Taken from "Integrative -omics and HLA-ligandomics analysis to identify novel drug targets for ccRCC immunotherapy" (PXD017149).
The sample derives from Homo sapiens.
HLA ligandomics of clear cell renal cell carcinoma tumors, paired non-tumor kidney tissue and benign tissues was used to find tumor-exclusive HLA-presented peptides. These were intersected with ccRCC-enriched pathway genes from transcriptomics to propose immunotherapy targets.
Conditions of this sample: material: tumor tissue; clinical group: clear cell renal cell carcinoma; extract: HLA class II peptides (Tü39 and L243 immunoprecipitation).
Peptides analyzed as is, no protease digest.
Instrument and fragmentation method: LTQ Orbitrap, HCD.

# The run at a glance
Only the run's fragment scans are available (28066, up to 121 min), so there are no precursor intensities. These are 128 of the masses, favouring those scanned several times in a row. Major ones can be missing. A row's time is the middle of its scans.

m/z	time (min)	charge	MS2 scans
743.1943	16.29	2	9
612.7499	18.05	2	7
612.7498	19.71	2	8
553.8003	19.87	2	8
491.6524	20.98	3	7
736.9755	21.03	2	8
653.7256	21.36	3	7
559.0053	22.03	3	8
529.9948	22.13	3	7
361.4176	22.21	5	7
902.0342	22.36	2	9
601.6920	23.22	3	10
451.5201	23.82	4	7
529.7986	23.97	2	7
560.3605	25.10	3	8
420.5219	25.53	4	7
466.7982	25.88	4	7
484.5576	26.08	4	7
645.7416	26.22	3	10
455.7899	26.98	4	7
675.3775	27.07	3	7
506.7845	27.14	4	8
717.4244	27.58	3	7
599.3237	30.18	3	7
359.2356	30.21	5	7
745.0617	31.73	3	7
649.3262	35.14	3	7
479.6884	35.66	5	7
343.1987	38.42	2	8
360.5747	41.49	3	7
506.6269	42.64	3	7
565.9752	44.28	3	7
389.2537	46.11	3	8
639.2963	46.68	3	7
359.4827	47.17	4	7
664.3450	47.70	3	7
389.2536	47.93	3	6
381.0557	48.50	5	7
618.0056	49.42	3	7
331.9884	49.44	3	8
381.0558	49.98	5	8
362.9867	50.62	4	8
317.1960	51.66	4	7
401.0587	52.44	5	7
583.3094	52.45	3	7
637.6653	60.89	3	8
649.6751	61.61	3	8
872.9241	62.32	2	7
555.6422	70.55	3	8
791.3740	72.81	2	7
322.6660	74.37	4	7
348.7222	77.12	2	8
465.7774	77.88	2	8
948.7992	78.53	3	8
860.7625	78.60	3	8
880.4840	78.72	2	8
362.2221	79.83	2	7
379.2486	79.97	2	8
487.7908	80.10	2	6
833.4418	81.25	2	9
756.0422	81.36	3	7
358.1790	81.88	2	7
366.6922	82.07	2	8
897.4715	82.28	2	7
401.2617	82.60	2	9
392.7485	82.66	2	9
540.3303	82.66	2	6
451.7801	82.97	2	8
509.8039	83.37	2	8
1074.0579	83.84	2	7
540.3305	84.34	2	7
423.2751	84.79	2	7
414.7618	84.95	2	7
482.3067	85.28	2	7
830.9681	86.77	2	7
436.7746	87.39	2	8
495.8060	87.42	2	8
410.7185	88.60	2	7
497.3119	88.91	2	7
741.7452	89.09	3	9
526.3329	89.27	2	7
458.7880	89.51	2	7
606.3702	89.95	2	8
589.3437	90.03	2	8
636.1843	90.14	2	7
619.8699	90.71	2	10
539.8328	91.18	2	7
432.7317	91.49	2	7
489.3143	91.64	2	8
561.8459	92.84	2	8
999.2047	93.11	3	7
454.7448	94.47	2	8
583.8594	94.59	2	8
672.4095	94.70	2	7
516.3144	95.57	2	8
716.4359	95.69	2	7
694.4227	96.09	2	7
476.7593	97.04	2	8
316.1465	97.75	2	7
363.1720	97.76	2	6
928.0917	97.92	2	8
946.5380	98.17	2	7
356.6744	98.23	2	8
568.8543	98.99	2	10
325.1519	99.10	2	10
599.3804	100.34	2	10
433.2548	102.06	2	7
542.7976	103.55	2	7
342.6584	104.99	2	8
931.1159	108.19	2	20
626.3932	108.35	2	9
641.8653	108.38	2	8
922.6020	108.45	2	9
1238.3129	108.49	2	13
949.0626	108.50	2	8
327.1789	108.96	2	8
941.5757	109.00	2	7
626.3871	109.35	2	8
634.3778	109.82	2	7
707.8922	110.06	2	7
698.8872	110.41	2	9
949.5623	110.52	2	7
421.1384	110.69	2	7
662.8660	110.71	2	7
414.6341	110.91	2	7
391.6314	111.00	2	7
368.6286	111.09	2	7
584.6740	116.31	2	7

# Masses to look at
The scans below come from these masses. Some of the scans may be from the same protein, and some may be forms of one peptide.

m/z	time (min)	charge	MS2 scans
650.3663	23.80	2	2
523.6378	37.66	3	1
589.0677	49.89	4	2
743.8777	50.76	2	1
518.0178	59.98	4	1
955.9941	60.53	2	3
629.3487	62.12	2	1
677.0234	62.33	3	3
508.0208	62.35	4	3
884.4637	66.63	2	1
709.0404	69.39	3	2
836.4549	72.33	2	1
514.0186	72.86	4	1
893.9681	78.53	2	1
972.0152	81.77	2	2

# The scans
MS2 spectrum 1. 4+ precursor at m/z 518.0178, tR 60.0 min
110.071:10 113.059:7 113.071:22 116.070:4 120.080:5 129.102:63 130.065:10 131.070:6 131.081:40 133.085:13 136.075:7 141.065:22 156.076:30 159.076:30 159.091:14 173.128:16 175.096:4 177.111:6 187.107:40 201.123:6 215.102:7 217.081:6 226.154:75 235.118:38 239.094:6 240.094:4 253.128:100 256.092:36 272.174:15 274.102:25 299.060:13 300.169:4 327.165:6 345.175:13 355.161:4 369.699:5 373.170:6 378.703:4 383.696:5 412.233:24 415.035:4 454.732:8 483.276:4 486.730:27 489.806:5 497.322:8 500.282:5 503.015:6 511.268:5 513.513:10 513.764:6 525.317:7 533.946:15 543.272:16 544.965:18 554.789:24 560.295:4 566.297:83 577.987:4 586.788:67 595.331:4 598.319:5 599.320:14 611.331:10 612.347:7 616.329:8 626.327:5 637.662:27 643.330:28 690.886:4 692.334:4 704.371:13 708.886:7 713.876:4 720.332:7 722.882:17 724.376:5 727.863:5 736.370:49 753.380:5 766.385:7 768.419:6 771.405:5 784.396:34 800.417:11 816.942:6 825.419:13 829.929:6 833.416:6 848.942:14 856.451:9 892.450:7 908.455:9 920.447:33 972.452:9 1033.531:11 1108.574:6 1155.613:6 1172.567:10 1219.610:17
Ion assignments:
mz,ion
110.07,immonium H
131.08,a2
141.07,b2-H2O
156.08,y1
159.08,b2
159.09,immonium W
173.13,internal IS-CO
187.11,internal SV
201.12,internal IS
215.10,internal DV
217.08,internal TD
226.15,internal PK
235.12,y2-H2O
253.13,y2
256.09,b3-H2O
272.17,internal WI-CO
274.10,b3
300.17,internal WI
345.18,a4
355.16,b4-H2O
373.17,b4
383.70,b7-H2O^2
412.23,internal PKW
454.73,y8-CH4SO^2
486.73,y8^2
500.28,internal WISI
513.51,parent-H2O^4
513.76,parent-NH3^4
525.32,internal PKWI
533.95,y13^3
543.27,y9^2
554.79,y10-CH4SO^2
566.30,y14^3
586.79,y10^2
595.33,y5
598.32,b6
599.32,y15^3
611.33,y11-CH4SO^2
612.35,internal PKWIS
637.66,y16^3
643.33,y11^2
704.37,y12-CH4SO^2
724.38,y6
727.86,y12-NH3^2
736.37,y12^2
766.39,b7-H2O
768.42,y13-CH4SO^2
784.40,b7
800.42,y13^2
816.94,y14-CH4SO^2
825.42,y7
848.94,y14^2
908.46,y8-CH4SO
972.45,y8
1108.57,y10-CH4SO
1172.57,y10
Top candidate: GTDVPKWISIM(+15.99)TERSVPH (confidence 99%)
Source protein: Annexin A2 (ANXA2, P07355) (or a close relative)

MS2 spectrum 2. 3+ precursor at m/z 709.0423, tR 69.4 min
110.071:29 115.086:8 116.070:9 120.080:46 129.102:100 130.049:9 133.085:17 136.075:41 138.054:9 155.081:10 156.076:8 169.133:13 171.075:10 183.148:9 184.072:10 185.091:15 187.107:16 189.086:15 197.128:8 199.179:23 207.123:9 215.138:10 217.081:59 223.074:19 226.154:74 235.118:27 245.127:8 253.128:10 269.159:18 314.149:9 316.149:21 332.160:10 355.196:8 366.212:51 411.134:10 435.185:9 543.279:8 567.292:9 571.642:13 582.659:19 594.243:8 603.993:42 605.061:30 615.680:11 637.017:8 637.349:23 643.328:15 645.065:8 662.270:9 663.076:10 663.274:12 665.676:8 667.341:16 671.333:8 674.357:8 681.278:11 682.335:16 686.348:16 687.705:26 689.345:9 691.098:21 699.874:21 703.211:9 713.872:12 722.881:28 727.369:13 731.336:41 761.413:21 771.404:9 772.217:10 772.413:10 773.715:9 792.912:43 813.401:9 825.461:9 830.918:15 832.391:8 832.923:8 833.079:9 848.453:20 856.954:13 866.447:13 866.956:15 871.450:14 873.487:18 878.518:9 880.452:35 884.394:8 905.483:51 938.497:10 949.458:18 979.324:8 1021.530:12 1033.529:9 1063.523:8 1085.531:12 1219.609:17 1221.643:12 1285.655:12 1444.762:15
Ion assignments:
mz,ion
110.07,immonium H
189.09,a2
217.08,b2
269.16,y2
316.15,b3
366.21,y3
543.28,y9^2
603.99,y15^3
637.02,y16^3
643.33,y11^2
687.71,parent-CH4SO^3
699.87,y12^2
727.37,b6
792.91,y13^2
830.92,b14^2
848.45,y14-NH3^2
856.95,y14^2
871.45,b15-H2O^2
873.49,y15-CH4SO^2
880.45,b15^2
905.48,y15^2
938.50,y8
1085.53,y9
1285.66,y11
Top candidate: TDVPKWISIM(+15.99)TERSVPHL (confidence 99%)
Source protein: Annexin A2 (ANXA2, P07355) (or a close relative)

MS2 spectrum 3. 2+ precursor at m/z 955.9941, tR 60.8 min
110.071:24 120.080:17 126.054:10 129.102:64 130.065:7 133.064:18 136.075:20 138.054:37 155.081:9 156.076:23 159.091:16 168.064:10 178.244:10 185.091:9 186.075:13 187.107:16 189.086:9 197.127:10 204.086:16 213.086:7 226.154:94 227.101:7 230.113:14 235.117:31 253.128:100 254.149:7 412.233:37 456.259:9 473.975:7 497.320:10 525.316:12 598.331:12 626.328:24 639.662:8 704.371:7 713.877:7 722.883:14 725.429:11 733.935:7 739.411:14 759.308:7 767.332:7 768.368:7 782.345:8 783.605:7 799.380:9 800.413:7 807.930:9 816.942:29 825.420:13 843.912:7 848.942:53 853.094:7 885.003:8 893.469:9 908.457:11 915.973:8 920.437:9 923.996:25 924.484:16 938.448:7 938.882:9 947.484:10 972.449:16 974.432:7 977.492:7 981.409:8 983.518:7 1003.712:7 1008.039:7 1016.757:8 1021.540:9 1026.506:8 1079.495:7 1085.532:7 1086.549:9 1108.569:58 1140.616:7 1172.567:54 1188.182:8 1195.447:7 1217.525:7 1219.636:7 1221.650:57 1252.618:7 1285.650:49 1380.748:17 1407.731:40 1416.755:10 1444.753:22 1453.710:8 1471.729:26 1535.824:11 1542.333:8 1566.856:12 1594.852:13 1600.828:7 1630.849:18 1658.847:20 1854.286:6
Against scan 1, the neutral mass is about 158.07 Da lighter. The peaks in common include scan 1's y1, y2, y7, y8, y10, y13^2 and y14^2. Shifted by that mass: scan 1's b7 to 626.33 (b5 here).
Ion assignments:
mz,ion
110.07,immonium H
156.08,y1
159.09,immonium W
187.11,a2
235.12,y2-H2O
253.13,y2
412.23,internal PKW
525.32,internal PKWI
598.33,a5
626.33,b5
725.43,internal PKWISI
739.41,b6
800.41,y13^2
816.94,y14-CH4SO^2
825.42,y7
848.94,y14^2
908.46,y8-CH4SO
972.45,y8
1021.54,y9-CH4SO
1085.53,y9
1108.57,y10-CH4SO
1172.57,y10
1221.65,y11-CH4SO
1285.65,y11
1407.73,y12-CH4SO
1453.71,y12-H2O
1471.73,y12
1535.82,y13-CH4SO
1594.85,b14-CH4SO
1630.85,a14
1658.85,b14
Top candidate: DVPKWISIM(+15.99)TERSVPH (confidence 99%)
Source protein: Annexin A2 (ANXA2, P07355) (or a close relative)

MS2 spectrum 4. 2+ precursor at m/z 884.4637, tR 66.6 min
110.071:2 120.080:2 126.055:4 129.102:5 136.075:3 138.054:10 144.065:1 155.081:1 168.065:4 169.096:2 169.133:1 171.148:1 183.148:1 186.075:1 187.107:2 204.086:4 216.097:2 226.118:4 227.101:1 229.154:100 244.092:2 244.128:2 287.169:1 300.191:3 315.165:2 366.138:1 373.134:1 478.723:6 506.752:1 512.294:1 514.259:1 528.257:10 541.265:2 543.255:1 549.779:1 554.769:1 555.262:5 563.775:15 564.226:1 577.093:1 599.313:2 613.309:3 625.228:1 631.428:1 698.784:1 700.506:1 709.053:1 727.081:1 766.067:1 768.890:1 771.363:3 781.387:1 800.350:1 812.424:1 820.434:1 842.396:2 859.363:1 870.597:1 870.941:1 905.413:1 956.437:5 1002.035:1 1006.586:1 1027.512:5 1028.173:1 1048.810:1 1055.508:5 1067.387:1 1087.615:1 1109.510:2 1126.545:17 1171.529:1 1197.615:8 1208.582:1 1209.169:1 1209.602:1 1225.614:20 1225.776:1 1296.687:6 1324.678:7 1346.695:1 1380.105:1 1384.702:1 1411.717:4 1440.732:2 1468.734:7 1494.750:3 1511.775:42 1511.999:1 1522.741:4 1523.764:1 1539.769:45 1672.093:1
Ion assignments:
mz,ion
169.10,internal AP
187.11,internal VS
216.10,a2
226.12,internal GAP
229.15,y2
244.09,b2
244.13,internal VSG
300.19,y3
315.17,internal VSGA
373.13,b3
478.72,b8^2
528.26,b9^2
554.77,b10-H2O^2
555.26,b10-NH3^2
563.78,b10^2
613.31,b11^2
771.36,b6
842.40,b7
956.44,b8
1027.51,a9
1055.51,b9
1109.51,b10-NH3
1126.55,b10
1197.62,a11
1208.58,b11-NH3
1225.61,b11
1296.69,a12
1324.68,b12
1411.72,b13
1440.73,a14
1468.73,b14
1511.78,a15
1522.74,b15-NH3
1539.77,b15
Top candidate: NEEEIRANVAVVSGAPL (confidence 99%)
Source protein: Syntenin-1 (SDCBP, O00560)

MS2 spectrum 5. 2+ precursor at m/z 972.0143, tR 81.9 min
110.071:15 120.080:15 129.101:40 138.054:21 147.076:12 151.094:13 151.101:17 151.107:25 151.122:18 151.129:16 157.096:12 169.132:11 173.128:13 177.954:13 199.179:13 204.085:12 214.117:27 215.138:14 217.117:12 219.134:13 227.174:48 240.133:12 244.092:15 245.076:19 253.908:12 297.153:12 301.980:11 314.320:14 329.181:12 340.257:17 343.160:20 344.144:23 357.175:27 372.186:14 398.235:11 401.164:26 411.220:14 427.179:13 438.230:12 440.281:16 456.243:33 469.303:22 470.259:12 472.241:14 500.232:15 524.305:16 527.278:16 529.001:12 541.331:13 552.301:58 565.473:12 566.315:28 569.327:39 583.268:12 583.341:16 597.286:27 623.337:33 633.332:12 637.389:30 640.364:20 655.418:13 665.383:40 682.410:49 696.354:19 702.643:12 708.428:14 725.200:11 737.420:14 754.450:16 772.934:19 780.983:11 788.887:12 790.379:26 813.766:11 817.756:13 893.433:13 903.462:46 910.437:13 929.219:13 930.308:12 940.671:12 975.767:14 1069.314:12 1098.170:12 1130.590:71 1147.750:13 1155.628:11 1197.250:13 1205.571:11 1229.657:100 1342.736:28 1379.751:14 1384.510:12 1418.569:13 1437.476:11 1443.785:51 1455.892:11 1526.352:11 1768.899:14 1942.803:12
Ion assignments:
mz,ion
129.10,a2
147.08,y1
157.10,b2
329.18,internal LTN
344.14,internal VDE
401.16,b4
440.28,internal IVNI
472.24,a5
500.23,b5
583.27,b6-H2O
696.35,b7-H2O
790.38,y7
903.46,y8
910.44,b9-NH3
1130.59,y10
1229.66,y11
1342.74,y12
1443.79,y13
1768.90,y16-H2O
Top candidate: GVDEVTIVNILTNRSNAQ (confidence 98%)
Source protein: Annexin A2 (ANXA2, P07355)

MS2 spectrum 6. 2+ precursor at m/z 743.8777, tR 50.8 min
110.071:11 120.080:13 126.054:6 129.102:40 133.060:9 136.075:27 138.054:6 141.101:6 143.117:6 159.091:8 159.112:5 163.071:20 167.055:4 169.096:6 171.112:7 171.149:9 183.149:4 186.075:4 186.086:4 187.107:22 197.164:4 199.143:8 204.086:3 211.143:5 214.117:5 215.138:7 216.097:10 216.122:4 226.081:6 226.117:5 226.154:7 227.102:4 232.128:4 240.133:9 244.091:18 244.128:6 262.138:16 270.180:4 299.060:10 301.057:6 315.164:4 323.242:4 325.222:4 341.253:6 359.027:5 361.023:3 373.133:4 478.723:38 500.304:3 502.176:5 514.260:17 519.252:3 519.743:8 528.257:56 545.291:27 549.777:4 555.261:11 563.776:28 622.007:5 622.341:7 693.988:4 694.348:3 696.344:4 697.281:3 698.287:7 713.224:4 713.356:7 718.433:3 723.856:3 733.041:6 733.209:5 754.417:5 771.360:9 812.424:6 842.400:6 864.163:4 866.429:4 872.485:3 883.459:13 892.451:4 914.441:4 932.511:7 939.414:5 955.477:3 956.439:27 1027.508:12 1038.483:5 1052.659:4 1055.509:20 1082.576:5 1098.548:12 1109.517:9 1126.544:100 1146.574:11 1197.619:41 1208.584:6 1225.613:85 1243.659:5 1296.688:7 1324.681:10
Relative to scan 4, this peptide measures about 281.17 Da lighter. Recurring here: scan 4's b8, b8^2, b9, b9^2, b10, b10^2, b11 and b12.
Ion assignments:
mz,ion
143.12,internal VA-CO
159.11,internal VS-CO
163.07,y2
169.10,internal VS-H2O
171.11,internal VA
171.15,internal VV-CO
186.09,internal AN
187.11,internal VS
199.14,internal VV
214.12,internal NV
216.10,a2
226.08,b2-H2O
244.09,b2
244.13,y3-H2O
262.14,y3
270.18,internal VAV
373.13,b3
478.72,b8^2
502.18,b4
519.25,b9-H2O^2
519.74,b9-NH3^2
528.26,b9^2
555.26,b10-NH3^2
563.78,b10^2
771.36,b6
842.40,b7
872.49,y9
939.41,b8-NH3
956.44,b8
1027.51,a9
1038.48,b9-NH3
1055.51,b9
1098.55,a10
1109.52,b10-NH3
1126.54,b10
1197.62,a11
1208.58,b11-NH3
1225.61,b11
1243.66,y12
1296.69,a12
1324.68,b12
Top candidate: NEEEIRANVAVVSG (confidence 99%)
Source protein: Syntenin-1 (SDCBP, O00560)

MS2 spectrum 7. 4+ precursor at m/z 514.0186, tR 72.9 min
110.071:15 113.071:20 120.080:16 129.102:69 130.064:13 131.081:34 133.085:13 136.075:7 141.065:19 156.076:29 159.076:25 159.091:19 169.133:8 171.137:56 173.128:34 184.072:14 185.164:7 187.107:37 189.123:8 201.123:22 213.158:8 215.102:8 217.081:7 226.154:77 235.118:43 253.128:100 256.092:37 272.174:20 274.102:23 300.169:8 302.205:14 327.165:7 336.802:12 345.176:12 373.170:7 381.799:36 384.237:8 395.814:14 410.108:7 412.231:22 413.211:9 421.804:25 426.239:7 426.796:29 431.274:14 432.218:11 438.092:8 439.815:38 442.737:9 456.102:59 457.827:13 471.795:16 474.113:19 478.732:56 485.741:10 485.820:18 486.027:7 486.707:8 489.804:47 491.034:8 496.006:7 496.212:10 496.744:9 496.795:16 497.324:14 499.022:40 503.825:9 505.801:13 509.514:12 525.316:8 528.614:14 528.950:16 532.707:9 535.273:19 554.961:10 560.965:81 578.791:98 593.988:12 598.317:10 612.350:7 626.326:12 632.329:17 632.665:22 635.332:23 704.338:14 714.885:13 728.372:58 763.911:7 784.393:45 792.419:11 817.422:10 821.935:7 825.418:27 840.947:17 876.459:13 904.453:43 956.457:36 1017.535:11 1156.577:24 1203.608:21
Compared with scan 1, the neutral mass is about 16.00 Da lighter. The peaks in common include scan 1's b2, b3, b4, b6, b7, y1, y2 and y7. Moved by the same mass, divided by the ion's charge: that scan's y8 to 956.46, y8^2 to 478.73, y9^2 to 535.27, y10 to 1156.58, y10^2 to 578.79.
Ion assignments:
mz,ion
110.07,immonium H
131.08,a2
141.07,b2-H2O
156.08,y1
159.08,b2
159.09,immonium W
173.13,internal IS-CO
187.11,internal SV
201.12,internal IS
215.10,internal DV
217.08,internal TD
226.15,internal PK
235.12,y2-H2O
253.13,y2
256.09,b3-H2O
272.17,internal WI-CO
274.10,b3
300.17,internal WI
345.18,a4
373.17,b4
412.23,internal PKW
413.21,y7^2
478.73,y8^2
509.51,parent-H2O^4
525.32,internal PKWI
528.61,y13^3
528.95,y13^3 13C
535.27,y9^2
560.97,y14^3
578.79,y10^2
593.99,y15^3
598.32,b6
612.35,internal PKWIS
626.33,y11-H2O^2
632.33,y16^3
632.67,y16^3 13C
635.33,y11^2
728.37,y12^2
784.39,b7
792.42,y13^2
825.42,y7
840.95,y14^2
956.46,y8
1156.58,y10
Top candidate: GTDVPKWISIMTERSVPH (confidence 99%)
Source protein: Annexin A2 (ANXA2, P07355) (or a close relative)

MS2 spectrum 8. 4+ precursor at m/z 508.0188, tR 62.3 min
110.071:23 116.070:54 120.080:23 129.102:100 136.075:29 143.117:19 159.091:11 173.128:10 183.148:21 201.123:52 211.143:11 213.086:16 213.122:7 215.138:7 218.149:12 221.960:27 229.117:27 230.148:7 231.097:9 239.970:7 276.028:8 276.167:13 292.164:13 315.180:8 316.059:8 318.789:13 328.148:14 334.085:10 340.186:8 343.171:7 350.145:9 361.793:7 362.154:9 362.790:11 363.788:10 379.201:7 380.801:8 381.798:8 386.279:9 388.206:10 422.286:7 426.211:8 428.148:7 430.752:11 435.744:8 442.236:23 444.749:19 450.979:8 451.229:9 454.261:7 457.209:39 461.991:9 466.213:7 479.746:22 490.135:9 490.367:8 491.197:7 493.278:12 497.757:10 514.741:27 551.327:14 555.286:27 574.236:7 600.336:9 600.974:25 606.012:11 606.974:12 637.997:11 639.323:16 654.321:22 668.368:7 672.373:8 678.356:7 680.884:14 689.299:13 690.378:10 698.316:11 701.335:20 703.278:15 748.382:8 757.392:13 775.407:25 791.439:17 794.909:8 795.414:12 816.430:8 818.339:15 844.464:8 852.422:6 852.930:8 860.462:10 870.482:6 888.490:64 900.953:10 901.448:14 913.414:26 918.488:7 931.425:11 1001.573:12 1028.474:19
Ion assignments:
mz,ion
110.07,immonium H
116.07,y1
120.08,immonium F
183.15,a2
211.14,b2
213.09,y2-H2O
231.10,y2
328.15,y3
340.19,internal PLE
350.15,internal HPD
362.15,internal SHH
435.74,b8-H2O^2
444.75,b8^2
457.21,y8-H2O^2
466.21,y8^2
479.75,y17^4
491.20,internal ESHH
514.74,y9^2
606.97,y16^3
639.32,y17^3
689.30,y6
701.34,internal PLESHH
818.34,y7
870.48,b8-H2O
888.49,b8
900.95,y16-H2O^2
901.45,y16-NH3^2
913.41,y8-H2O
931.43,y8
1001.57,b9
1028.47,y9
Top candidate: LPSFRVSTLPLESHHPDP (confidence 99%)
Source protein: Microtubule-associated serine/threonine-protein kinase 4 (MAST4, O15021)

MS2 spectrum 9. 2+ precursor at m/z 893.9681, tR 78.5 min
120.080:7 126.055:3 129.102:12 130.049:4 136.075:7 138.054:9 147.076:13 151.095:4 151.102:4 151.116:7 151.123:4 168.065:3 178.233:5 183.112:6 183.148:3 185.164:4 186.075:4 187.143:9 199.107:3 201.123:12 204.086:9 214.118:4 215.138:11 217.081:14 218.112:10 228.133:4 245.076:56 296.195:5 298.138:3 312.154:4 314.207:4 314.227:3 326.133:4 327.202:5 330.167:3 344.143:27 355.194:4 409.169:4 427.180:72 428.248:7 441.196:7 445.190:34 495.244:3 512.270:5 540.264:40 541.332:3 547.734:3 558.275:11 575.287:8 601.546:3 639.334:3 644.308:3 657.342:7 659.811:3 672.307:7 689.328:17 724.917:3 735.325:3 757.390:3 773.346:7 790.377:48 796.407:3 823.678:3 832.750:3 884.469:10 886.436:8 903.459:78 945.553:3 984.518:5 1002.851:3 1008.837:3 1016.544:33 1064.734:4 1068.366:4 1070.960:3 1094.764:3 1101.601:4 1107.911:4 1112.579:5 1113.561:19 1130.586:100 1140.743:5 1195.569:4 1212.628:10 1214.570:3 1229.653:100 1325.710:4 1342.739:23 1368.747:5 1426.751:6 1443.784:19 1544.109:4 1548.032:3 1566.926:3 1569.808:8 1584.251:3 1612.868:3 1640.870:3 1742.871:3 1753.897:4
Compared with scan 5, this peptide measures about 156.09 Da lighter. The peaks in common include that scan's y1, y7, y8, y10, y11, y12 and y13. Shifted by that mass: that scan's b4 to 245.08 (b2 here), b5 to 344.14 (b3 here).
Ion assignments:
mz,ion
130.05,y1-NH3
147.08,y1
183.11,internal VT-H2O
187.14,internal TI-CO
201.12,internal VT
214.12,internal VN
215.14,internal TI
217.08,a2
218.11,y2
228.13,internal NI
245.08,b2
296.20,internal VTI-H2O
312.15,internal EVT-H2O
314.21,internal VTI
326.13,b3-H2O
327.20,internal IVN
330.17,internal EVT
344.14,b3
427.18,b4-H2O
428.25,internal TIVN
445.19,b4
540.26,b5-H2O
558.28,b5
575.29,y5
639.33,b6-H2O
657.34,b6
672.31,y6-NH3
689.33,y6
773.35,y7-NH3
790.38,y7
884.47,b8
886.44,y8-NH3
903.46,y8
1016.54,y9
1112.58,y10-H2O
1113.56,y10-NH3
1130.59,y10
1229.65,y11
1325.71,y12-NH3
1342.74,y12
1368.75,b12
1426.75,y13-NH3
1443.78,y13
1569.81,b14
Top candidate: DEVTIVNILTNRSNAQ (confidence 99%)
Source protein: Annexin A2 (ANXA2, P07355)

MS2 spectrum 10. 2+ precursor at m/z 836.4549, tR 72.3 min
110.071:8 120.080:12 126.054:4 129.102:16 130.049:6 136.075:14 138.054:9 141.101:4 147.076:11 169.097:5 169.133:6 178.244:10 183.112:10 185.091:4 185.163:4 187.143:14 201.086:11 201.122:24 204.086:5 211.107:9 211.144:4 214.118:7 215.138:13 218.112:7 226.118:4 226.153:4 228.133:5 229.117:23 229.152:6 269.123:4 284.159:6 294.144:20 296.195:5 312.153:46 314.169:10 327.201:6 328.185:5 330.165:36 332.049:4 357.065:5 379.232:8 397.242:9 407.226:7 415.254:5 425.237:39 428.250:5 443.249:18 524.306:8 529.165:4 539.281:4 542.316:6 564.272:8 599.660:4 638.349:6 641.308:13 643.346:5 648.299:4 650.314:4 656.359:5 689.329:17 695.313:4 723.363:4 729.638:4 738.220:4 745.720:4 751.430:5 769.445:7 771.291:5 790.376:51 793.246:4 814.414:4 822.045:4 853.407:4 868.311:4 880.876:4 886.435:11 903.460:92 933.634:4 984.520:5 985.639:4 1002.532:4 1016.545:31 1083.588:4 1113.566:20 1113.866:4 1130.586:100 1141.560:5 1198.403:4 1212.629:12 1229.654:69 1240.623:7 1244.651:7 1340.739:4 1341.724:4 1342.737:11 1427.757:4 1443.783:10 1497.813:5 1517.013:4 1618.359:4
Against scan 9, this peptide measures about 115.03 Da lighter. Shared peaks include scan 9's y6, y7, y8, y9, y10, y11, y12 and y13. Shifted by that mass: scan 9's b3 to 229.12 (b2 here), b4 to 330.17 (b3 here), b5 to 443.25 (b4 here), b6 to 542.32 (b5 here), b8 to 769.45 (b7 here).
Ion assignments:
mz,ion
130.05,y1-NH3
147.08,y1
187.14,internal TI-CO
201.09,y2-NH3
201.12,a2
211.11,b2-H2O
214.12,internal VN
215.14,internal TI
218.11,y2
228.13,internal NI
229.12,b2
312.15,b3-H2O
327.20,internal IVN
330.17,b3
415.25,a4
425.24,b4-H2O
428.25,internal TIVN
443.25,b4
524.31,b5-H2O
542.32,b5
638.35,b6-H2O
656.36,b6
689.33,y6
751.43,b7-H2O
769.45,b7
790.38,y7
886.44,y8-NH3
903.46,y8
1016.55,y9
1113.57,y10-NH3
1130.59,y10
1212.63,y11-NH3
1229.65,y11
1340.74,b12
1342.74,y12
1443.78,y13
Top candidate: EVTIVNILTNRSNAQ (confidence 99%)
Source protein: Annexin A2 (ANXA2, P07355)

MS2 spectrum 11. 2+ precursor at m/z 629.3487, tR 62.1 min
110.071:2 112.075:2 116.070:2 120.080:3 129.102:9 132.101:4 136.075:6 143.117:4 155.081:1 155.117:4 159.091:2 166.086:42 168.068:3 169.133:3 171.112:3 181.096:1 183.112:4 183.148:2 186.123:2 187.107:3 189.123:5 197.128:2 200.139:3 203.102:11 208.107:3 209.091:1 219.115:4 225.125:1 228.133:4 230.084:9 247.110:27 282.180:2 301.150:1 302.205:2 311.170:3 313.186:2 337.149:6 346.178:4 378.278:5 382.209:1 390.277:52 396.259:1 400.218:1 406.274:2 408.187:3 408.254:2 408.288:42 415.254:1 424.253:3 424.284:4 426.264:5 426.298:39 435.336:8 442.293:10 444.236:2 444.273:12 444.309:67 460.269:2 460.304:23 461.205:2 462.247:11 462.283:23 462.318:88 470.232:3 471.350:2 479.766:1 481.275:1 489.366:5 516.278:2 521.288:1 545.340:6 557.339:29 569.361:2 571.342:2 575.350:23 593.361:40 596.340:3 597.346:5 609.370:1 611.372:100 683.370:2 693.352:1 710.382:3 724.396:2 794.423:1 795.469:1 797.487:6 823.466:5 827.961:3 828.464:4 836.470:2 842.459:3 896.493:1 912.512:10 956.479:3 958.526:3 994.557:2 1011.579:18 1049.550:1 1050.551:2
Ion assignments:
mz,ion
132.10,y1
171.11,y2-H2O
183.11,b2-CH4SO
189.12,y2
219.12,a2
247.11,b2
282.18,b3-CH4SO
302.21,y3
346.18,b3
461.21,b4
470.23,b9-NH3^2
597.35,parent-CH4SO^2
797.49,y8
912.51,y9
956.48,b9
994.56,y10-NH3
1011.58,y10
Top candidate: VM(+15.99)VDGKPVNLGL (confidence 90%)
Source protein: Ras-related C3 botulinum toxin substrate 1 (RAC1, P63000) (or a close relative)

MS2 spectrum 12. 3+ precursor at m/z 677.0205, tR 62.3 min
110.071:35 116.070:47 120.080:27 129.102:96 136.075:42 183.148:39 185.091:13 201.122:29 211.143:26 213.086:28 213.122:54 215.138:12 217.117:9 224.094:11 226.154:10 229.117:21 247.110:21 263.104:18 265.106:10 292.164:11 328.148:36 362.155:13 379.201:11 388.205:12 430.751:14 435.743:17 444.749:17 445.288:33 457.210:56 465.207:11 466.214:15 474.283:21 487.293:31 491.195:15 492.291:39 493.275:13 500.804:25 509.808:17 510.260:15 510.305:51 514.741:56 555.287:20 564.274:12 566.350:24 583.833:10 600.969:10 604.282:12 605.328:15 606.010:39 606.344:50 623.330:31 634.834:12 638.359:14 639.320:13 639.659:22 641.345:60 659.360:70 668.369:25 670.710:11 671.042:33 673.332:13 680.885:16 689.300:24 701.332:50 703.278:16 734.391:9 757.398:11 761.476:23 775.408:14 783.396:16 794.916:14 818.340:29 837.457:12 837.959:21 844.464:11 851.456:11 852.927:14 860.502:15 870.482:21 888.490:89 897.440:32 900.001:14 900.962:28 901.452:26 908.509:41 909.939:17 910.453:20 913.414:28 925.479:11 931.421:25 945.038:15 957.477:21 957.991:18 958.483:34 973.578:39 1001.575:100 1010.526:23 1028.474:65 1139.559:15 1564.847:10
The same neutral mass as scan 8, in a different charge state and at about the same time. The peaks in common include that scan's y3, y6, y7, y8, y8^2, y9, y9^2 and y17^3.
Ion assignments:
mz,ion
110.07,immonium H
116.07,y1
120.08,immonium F
183.15,a2
211.14,b2
213.09,y2-H2O
328.15,y3
362.16,internal SHH
435.74,b8-H2O^2
444.75,b8^2
457.21,y8-H2O^2
465.21,y4
466.21,y8^2
491.20,internal ESHH
492.29,b9-H2O^2
514.74,y9^2
564.27,internal PLESH
639.32,y17^3
639.66,y17^3 13C
689.30,y6
701.33,internal PLESHH
818.34,y7
851.46,b15^2
870.48,b8-H2O
888.49,b8
901.45,y16-NH3^2
913.41,y8-H2O
931.42,y8
958.48,y17^2
973.58,a9
1001.58,b9
1028.47,y9
1564.85,b14
Top candidate: LPSFRVSTLPLESHHPDP (confidence 99%)
Source protein: Microtubule-associated serine/threonine-protein kinase 4 (MAST4, O15021)

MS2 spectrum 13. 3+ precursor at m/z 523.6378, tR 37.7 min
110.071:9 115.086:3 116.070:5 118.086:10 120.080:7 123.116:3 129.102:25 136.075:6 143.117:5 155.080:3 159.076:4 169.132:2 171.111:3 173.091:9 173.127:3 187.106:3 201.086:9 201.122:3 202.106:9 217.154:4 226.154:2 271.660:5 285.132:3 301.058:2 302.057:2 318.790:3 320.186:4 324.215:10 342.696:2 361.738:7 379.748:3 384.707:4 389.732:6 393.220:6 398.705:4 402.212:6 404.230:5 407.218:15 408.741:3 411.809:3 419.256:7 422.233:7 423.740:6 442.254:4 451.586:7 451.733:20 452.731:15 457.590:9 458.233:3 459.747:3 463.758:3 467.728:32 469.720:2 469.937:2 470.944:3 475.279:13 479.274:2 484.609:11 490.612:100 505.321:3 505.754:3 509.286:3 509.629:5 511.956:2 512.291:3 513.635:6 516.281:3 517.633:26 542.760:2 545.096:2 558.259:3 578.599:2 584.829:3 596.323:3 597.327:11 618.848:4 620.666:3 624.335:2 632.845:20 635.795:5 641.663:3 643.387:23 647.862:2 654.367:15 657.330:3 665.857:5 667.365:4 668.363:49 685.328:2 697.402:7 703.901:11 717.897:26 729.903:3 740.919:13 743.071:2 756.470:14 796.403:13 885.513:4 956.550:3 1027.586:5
Ion assignments:
mz,ion
118.09,y1
159.08,b2
217.15,y2
271.66,b5^2
342.70,b7^2
398.71,b8-NH3^2
407.22,b8^2
463.76,b9^2
470.94,y14^3
517.63,parent-H2O^3
596.32,b6-NH3
597.33,b12-NH3^2
632.85,b13-NH3^2
643.39,y7
667.37,b7-NH3
668.36,b14-NH3^2
697.40,y14-NH3^2
717.90,b15-NH3^2
740.92,y15-NH3^2
756.47,y8
796.40,b8-NH3
885.51,y9
956.55,y10
1027.59,y11
Top candidate: ASARRAAELGARAAVV (confidence 99%)
Source protein: Glutathione reductase, mitochondrial (GSR, P00390)

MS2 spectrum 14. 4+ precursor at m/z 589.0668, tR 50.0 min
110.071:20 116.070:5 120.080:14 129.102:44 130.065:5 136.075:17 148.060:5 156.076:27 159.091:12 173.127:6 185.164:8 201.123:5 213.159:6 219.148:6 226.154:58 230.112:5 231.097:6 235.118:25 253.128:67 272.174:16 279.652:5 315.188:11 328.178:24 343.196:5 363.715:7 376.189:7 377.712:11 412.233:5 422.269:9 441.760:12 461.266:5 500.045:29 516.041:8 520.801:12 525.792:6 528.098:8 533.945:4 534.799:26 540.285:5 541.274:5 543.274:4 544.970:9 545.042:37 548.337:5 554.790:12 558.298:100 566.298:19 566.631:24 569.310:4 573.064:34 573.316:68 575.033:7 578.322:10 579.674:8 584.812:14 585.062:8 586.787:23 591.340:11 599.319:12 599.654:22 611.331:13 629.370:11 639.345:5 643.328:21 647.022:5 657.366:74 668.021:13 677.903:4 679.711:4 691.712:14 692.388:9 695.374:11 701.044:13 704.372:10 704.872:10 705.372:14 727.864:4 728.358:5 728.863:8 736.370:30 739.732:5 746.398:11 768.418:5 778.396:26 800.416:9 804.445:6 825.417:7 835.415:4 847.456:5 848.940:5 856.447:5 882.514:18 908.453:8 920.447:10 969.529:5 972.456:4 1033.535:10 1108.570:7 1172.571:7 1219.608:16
Compared with scan 1, this peptide measures about 284.20 Da heavier. Recurring here: scan 1's y10^2, y11^2, y12^2, y13^2, y13^3, y14^2, y14^3 and y15^3. Moved by the same mass: that scan's b3 to 558.30 (b5 here), b4 to 657.37 (b6 here), b6 to 882.51 (b8 here).
Ion assignments:
mz,ion
110.07,immonium H
156.08,y1
159.09,immonium W
173.13,internal IS-CO
201.12,internal IS
226.15,internal PK
231.10,internal TE
235.12,y2-H2O
253.13,y2
279.65,b5^2
377.71,b7^2
412.23,internal PKW
441.76,b8^2
461.27,b12^3
525.79,b9-H2O^2
533.95,y13^3
534.80,b9^2
540.29,b5-H2O
541.27,b5-NH3
543.27,y9^2
554.79,y10-CH4SO^2
558.30,b5
566.30,y14^3
566.63,y14^3 13C
573.06,parent-CH4SO^4
573.32,parent-CH4SO^4 13C
584.81,parent-NH3^4
585.06,parent-NH3^4 13C
586.79,y10^2
591.34,b10^2
599.32,y15^3
599.65,y15^3 13C
611.33,y11-CH4SO^2
629.37,a6
643.33,y11^2
657.37,b6
668.02,b17^3
701.04,b18^3
704.37,y12-CH4SO^2
704.87,y12-CH4SO^2 13C
705.37,y12-CH4SO^2 13C2
736.37,y12^2
768.42,y13-CH4SO^2
800.42,y13^2
825.42,y7
848.94,y14^2
882.51,b8
908.45,y8-CH4SO
972.46,y8
1108.57,y10-CH4SO
1172.57,y10
Top candidate: RKGTDVPKWISIM(+15.99)TERSVPH (confidence 99%)
Source protein: Annexin A2 (ANXA2, P07355) (or a close relative)

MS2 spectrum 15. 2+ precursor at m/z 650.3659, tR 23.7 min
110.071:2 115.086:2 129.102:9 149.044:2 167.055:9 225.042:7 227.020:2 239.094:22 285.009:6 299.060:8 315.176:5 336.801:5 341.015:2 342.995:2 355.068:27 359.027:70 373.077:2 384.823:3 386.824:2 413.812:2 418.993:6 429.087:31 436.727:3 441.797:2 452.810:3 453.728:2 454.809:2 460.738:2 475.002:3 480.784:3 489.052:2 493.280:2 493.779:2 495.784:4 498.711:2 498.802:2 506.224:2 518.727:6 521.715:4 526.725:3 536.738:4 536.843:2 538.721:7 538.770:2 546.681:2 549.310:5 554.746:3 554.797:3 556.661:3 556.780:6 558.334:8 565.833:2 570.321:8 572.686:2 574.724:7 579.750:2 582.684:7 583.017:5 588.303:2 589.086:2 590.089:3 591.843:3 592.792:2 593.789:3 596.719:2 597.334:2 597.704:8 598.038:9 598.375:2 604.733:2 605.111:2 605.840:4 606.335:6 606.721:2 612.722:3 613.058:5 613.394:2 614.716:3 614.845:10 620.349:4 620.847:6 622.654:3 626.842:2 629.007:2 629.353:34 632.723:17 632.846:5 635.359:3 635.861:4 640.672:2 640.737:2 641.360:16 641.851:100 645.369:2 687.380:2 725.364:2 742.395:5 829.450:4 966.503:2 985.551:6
Ion assignments:
mz,ion
315.18,b3
493.28,y10^2
493.78,y10^2 13C
558.33,y6
570.32,b11^2
605.84,b12^2
641.36,parent-H2O^2
641.85,parent-NH3^2
687.38,y7
725.36,b7-NH3
742.40,b7
829.45,y9
966.50,b10-NH3
985.55,y10
Top candidate: SARRAAELGARAA (confidence 99%)
Source protein: Glutathione reductase, mitochondrial (GSR, P00390)

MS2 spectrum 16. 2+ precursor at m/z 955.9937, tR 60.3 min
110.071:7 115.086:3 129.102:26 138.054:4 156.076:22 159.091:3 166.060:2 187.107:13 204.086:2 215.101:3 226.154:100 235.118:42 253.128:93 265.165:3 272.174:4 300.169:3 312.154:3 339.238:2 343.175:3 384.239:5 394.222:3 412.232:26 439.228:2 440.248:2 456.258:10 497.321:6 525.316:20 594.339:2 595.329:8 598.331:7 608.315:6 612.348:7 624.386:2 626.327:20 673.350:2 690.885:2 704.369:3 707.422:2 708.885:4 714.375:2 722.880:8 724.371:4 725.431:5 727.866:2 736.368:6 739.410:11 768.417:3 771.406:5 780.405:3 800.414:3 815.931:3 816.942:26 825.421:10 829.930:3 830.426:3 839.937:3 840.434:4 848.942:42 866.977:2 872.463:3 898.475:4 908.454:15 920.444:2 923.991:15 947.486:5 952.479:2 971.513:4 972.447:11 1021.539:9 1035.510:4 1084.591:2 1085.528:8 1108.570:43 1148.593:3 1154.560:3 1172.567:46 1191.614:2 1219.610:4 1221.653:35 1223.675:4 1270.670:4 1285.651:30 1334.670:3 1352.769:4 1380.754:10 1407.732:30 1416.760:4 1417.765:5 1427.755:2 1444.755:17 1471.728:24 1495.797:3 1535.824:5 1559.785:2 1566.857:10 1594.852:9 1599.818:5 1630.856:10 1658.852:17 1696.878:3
The same precursor as scan 3 and at about the same time. The peaks in common include that scan's y7, y8, y9, y10, y11, y12, y13^2 and y14^2.
Ion assignments:
mz,ion
110.07,immonium H
156.08,y1
159.09,immonium W
187.11,a2
215.10,b2
226.15,internal PK
235.12,y2-H2O
253.13,y2
272.17,internal WI-CO
300.17,internal WI
312.15,b3
412.23,internal PKW
439.23,y4
440.25,b4
525.32,internal PKWI
595.33,y5
598.33,a5
608.32,b5-H2O
612.35,internal PKWIS
626.33,b5
704.37,y12-CH4SO^2
724.37,y6
725.43,internal PKWISI
727.87,b12-H2O^2
736.37,y12^2
739.41,b6
768.42,y13-CH4SO^2
800.41,y13^2
816.94,y14-CH4SO^2
825.42,y7
829.93,b14^2
830.43,b14^2 13C
839.94,y14-H2O^2
840.43,y14-NH3^2
848.94,y14^2
898.48,y15^2
908.45,y8-CH4SO
923.99,parent-CH4SO^2
972.45,y8
1021.54,y9-CH4SO
1085.53,y9
1108.57,y10-CH4SO
1154.56,y10-H2O
1172.57,y10
1221.65,y11-CH4SO
1285.65,y11
1407.73,y12-CH4SO
1471.73,y12
1535.82,y13-CH4SO
1559.79,b13
1594.85,b14-CH4SO
1599.82,y13
1630.86,a14
1658.85,b14
1696.88,y14
Top candidate: DVPKWISIM(+15.99)TERSVPH (confidence 99%)
Source protein: Annexin A2 (ANXA2, P07355) (or a close relative)

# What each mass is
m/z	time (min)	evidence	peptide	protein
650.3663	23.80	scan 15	SARRAAELGARAA	GSR
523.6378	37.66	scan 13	ASARRAAELGARAAVV	GSR
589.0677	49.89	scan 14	RKGTDVPKWISIM(+15.99)TERSVPH	ANXA2 (or a close relative)
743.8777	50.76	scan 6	NEEEIRANVAVVSG	SDCBP
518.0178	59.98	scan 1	GTDVPKWISIM(+15.99)TERSVPH	ANXA2 (or a close relative)
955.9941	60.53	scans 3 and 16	DVPKWISIM(+15.99)TERSVPH	ANXA2 (or a close relative)
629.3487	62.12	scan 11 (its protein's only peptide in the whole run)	VM(+15.99)VDGKPVNLGL	RAC1 (or a close relative) (rests on one peptide)
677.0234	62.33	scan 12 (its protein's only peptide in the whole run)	LPSFRVSTLPLESHHPDP	MAST4 (rests on one peptide)
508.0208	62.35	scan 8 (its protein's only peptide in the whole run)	LPSFRVSTLPLESHHPDP	MAST4 (rests on one peptide)
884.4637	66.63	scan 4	NEEEIRANVAVVSGAPL	SDCBP
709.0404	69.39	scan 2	TDVPKWISIM(+15.99)TERSVPHL	ANXA2 (or a close relative)
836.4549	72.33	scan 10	EVTIVNILTNRSNAQ	ANXA2
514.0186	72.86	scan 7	GTDVPKWISIMTERSVPH	ANXA2 (or a close relative)
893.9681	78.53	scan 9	DEVTIVNILTNRSNAQ	ANXA2
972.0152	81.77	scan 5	GVDEVTIVNILTNRSNAQ	ANXA2

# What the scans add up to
- Scans 1, 2, 3, 5, 7, 9, 10, 14 and 16: 7 peptides of Annexin A2 (ANXA2, P07355). These scans cover residues 50-67 and 205-225 of its 339 residues. 4 of the peptides could also come from a close relative.
- Scans 4 and 6: 2 peptides of Syntenin-1 (SDCBP, O00560). These scans cover residues 62-78 of its 298 residues.
- Scans 13 and 15: 2 peptides of Glutathione reductase, mitochondrial (GSR, P00390). These scans cover residues 78-93 of its 522 residues.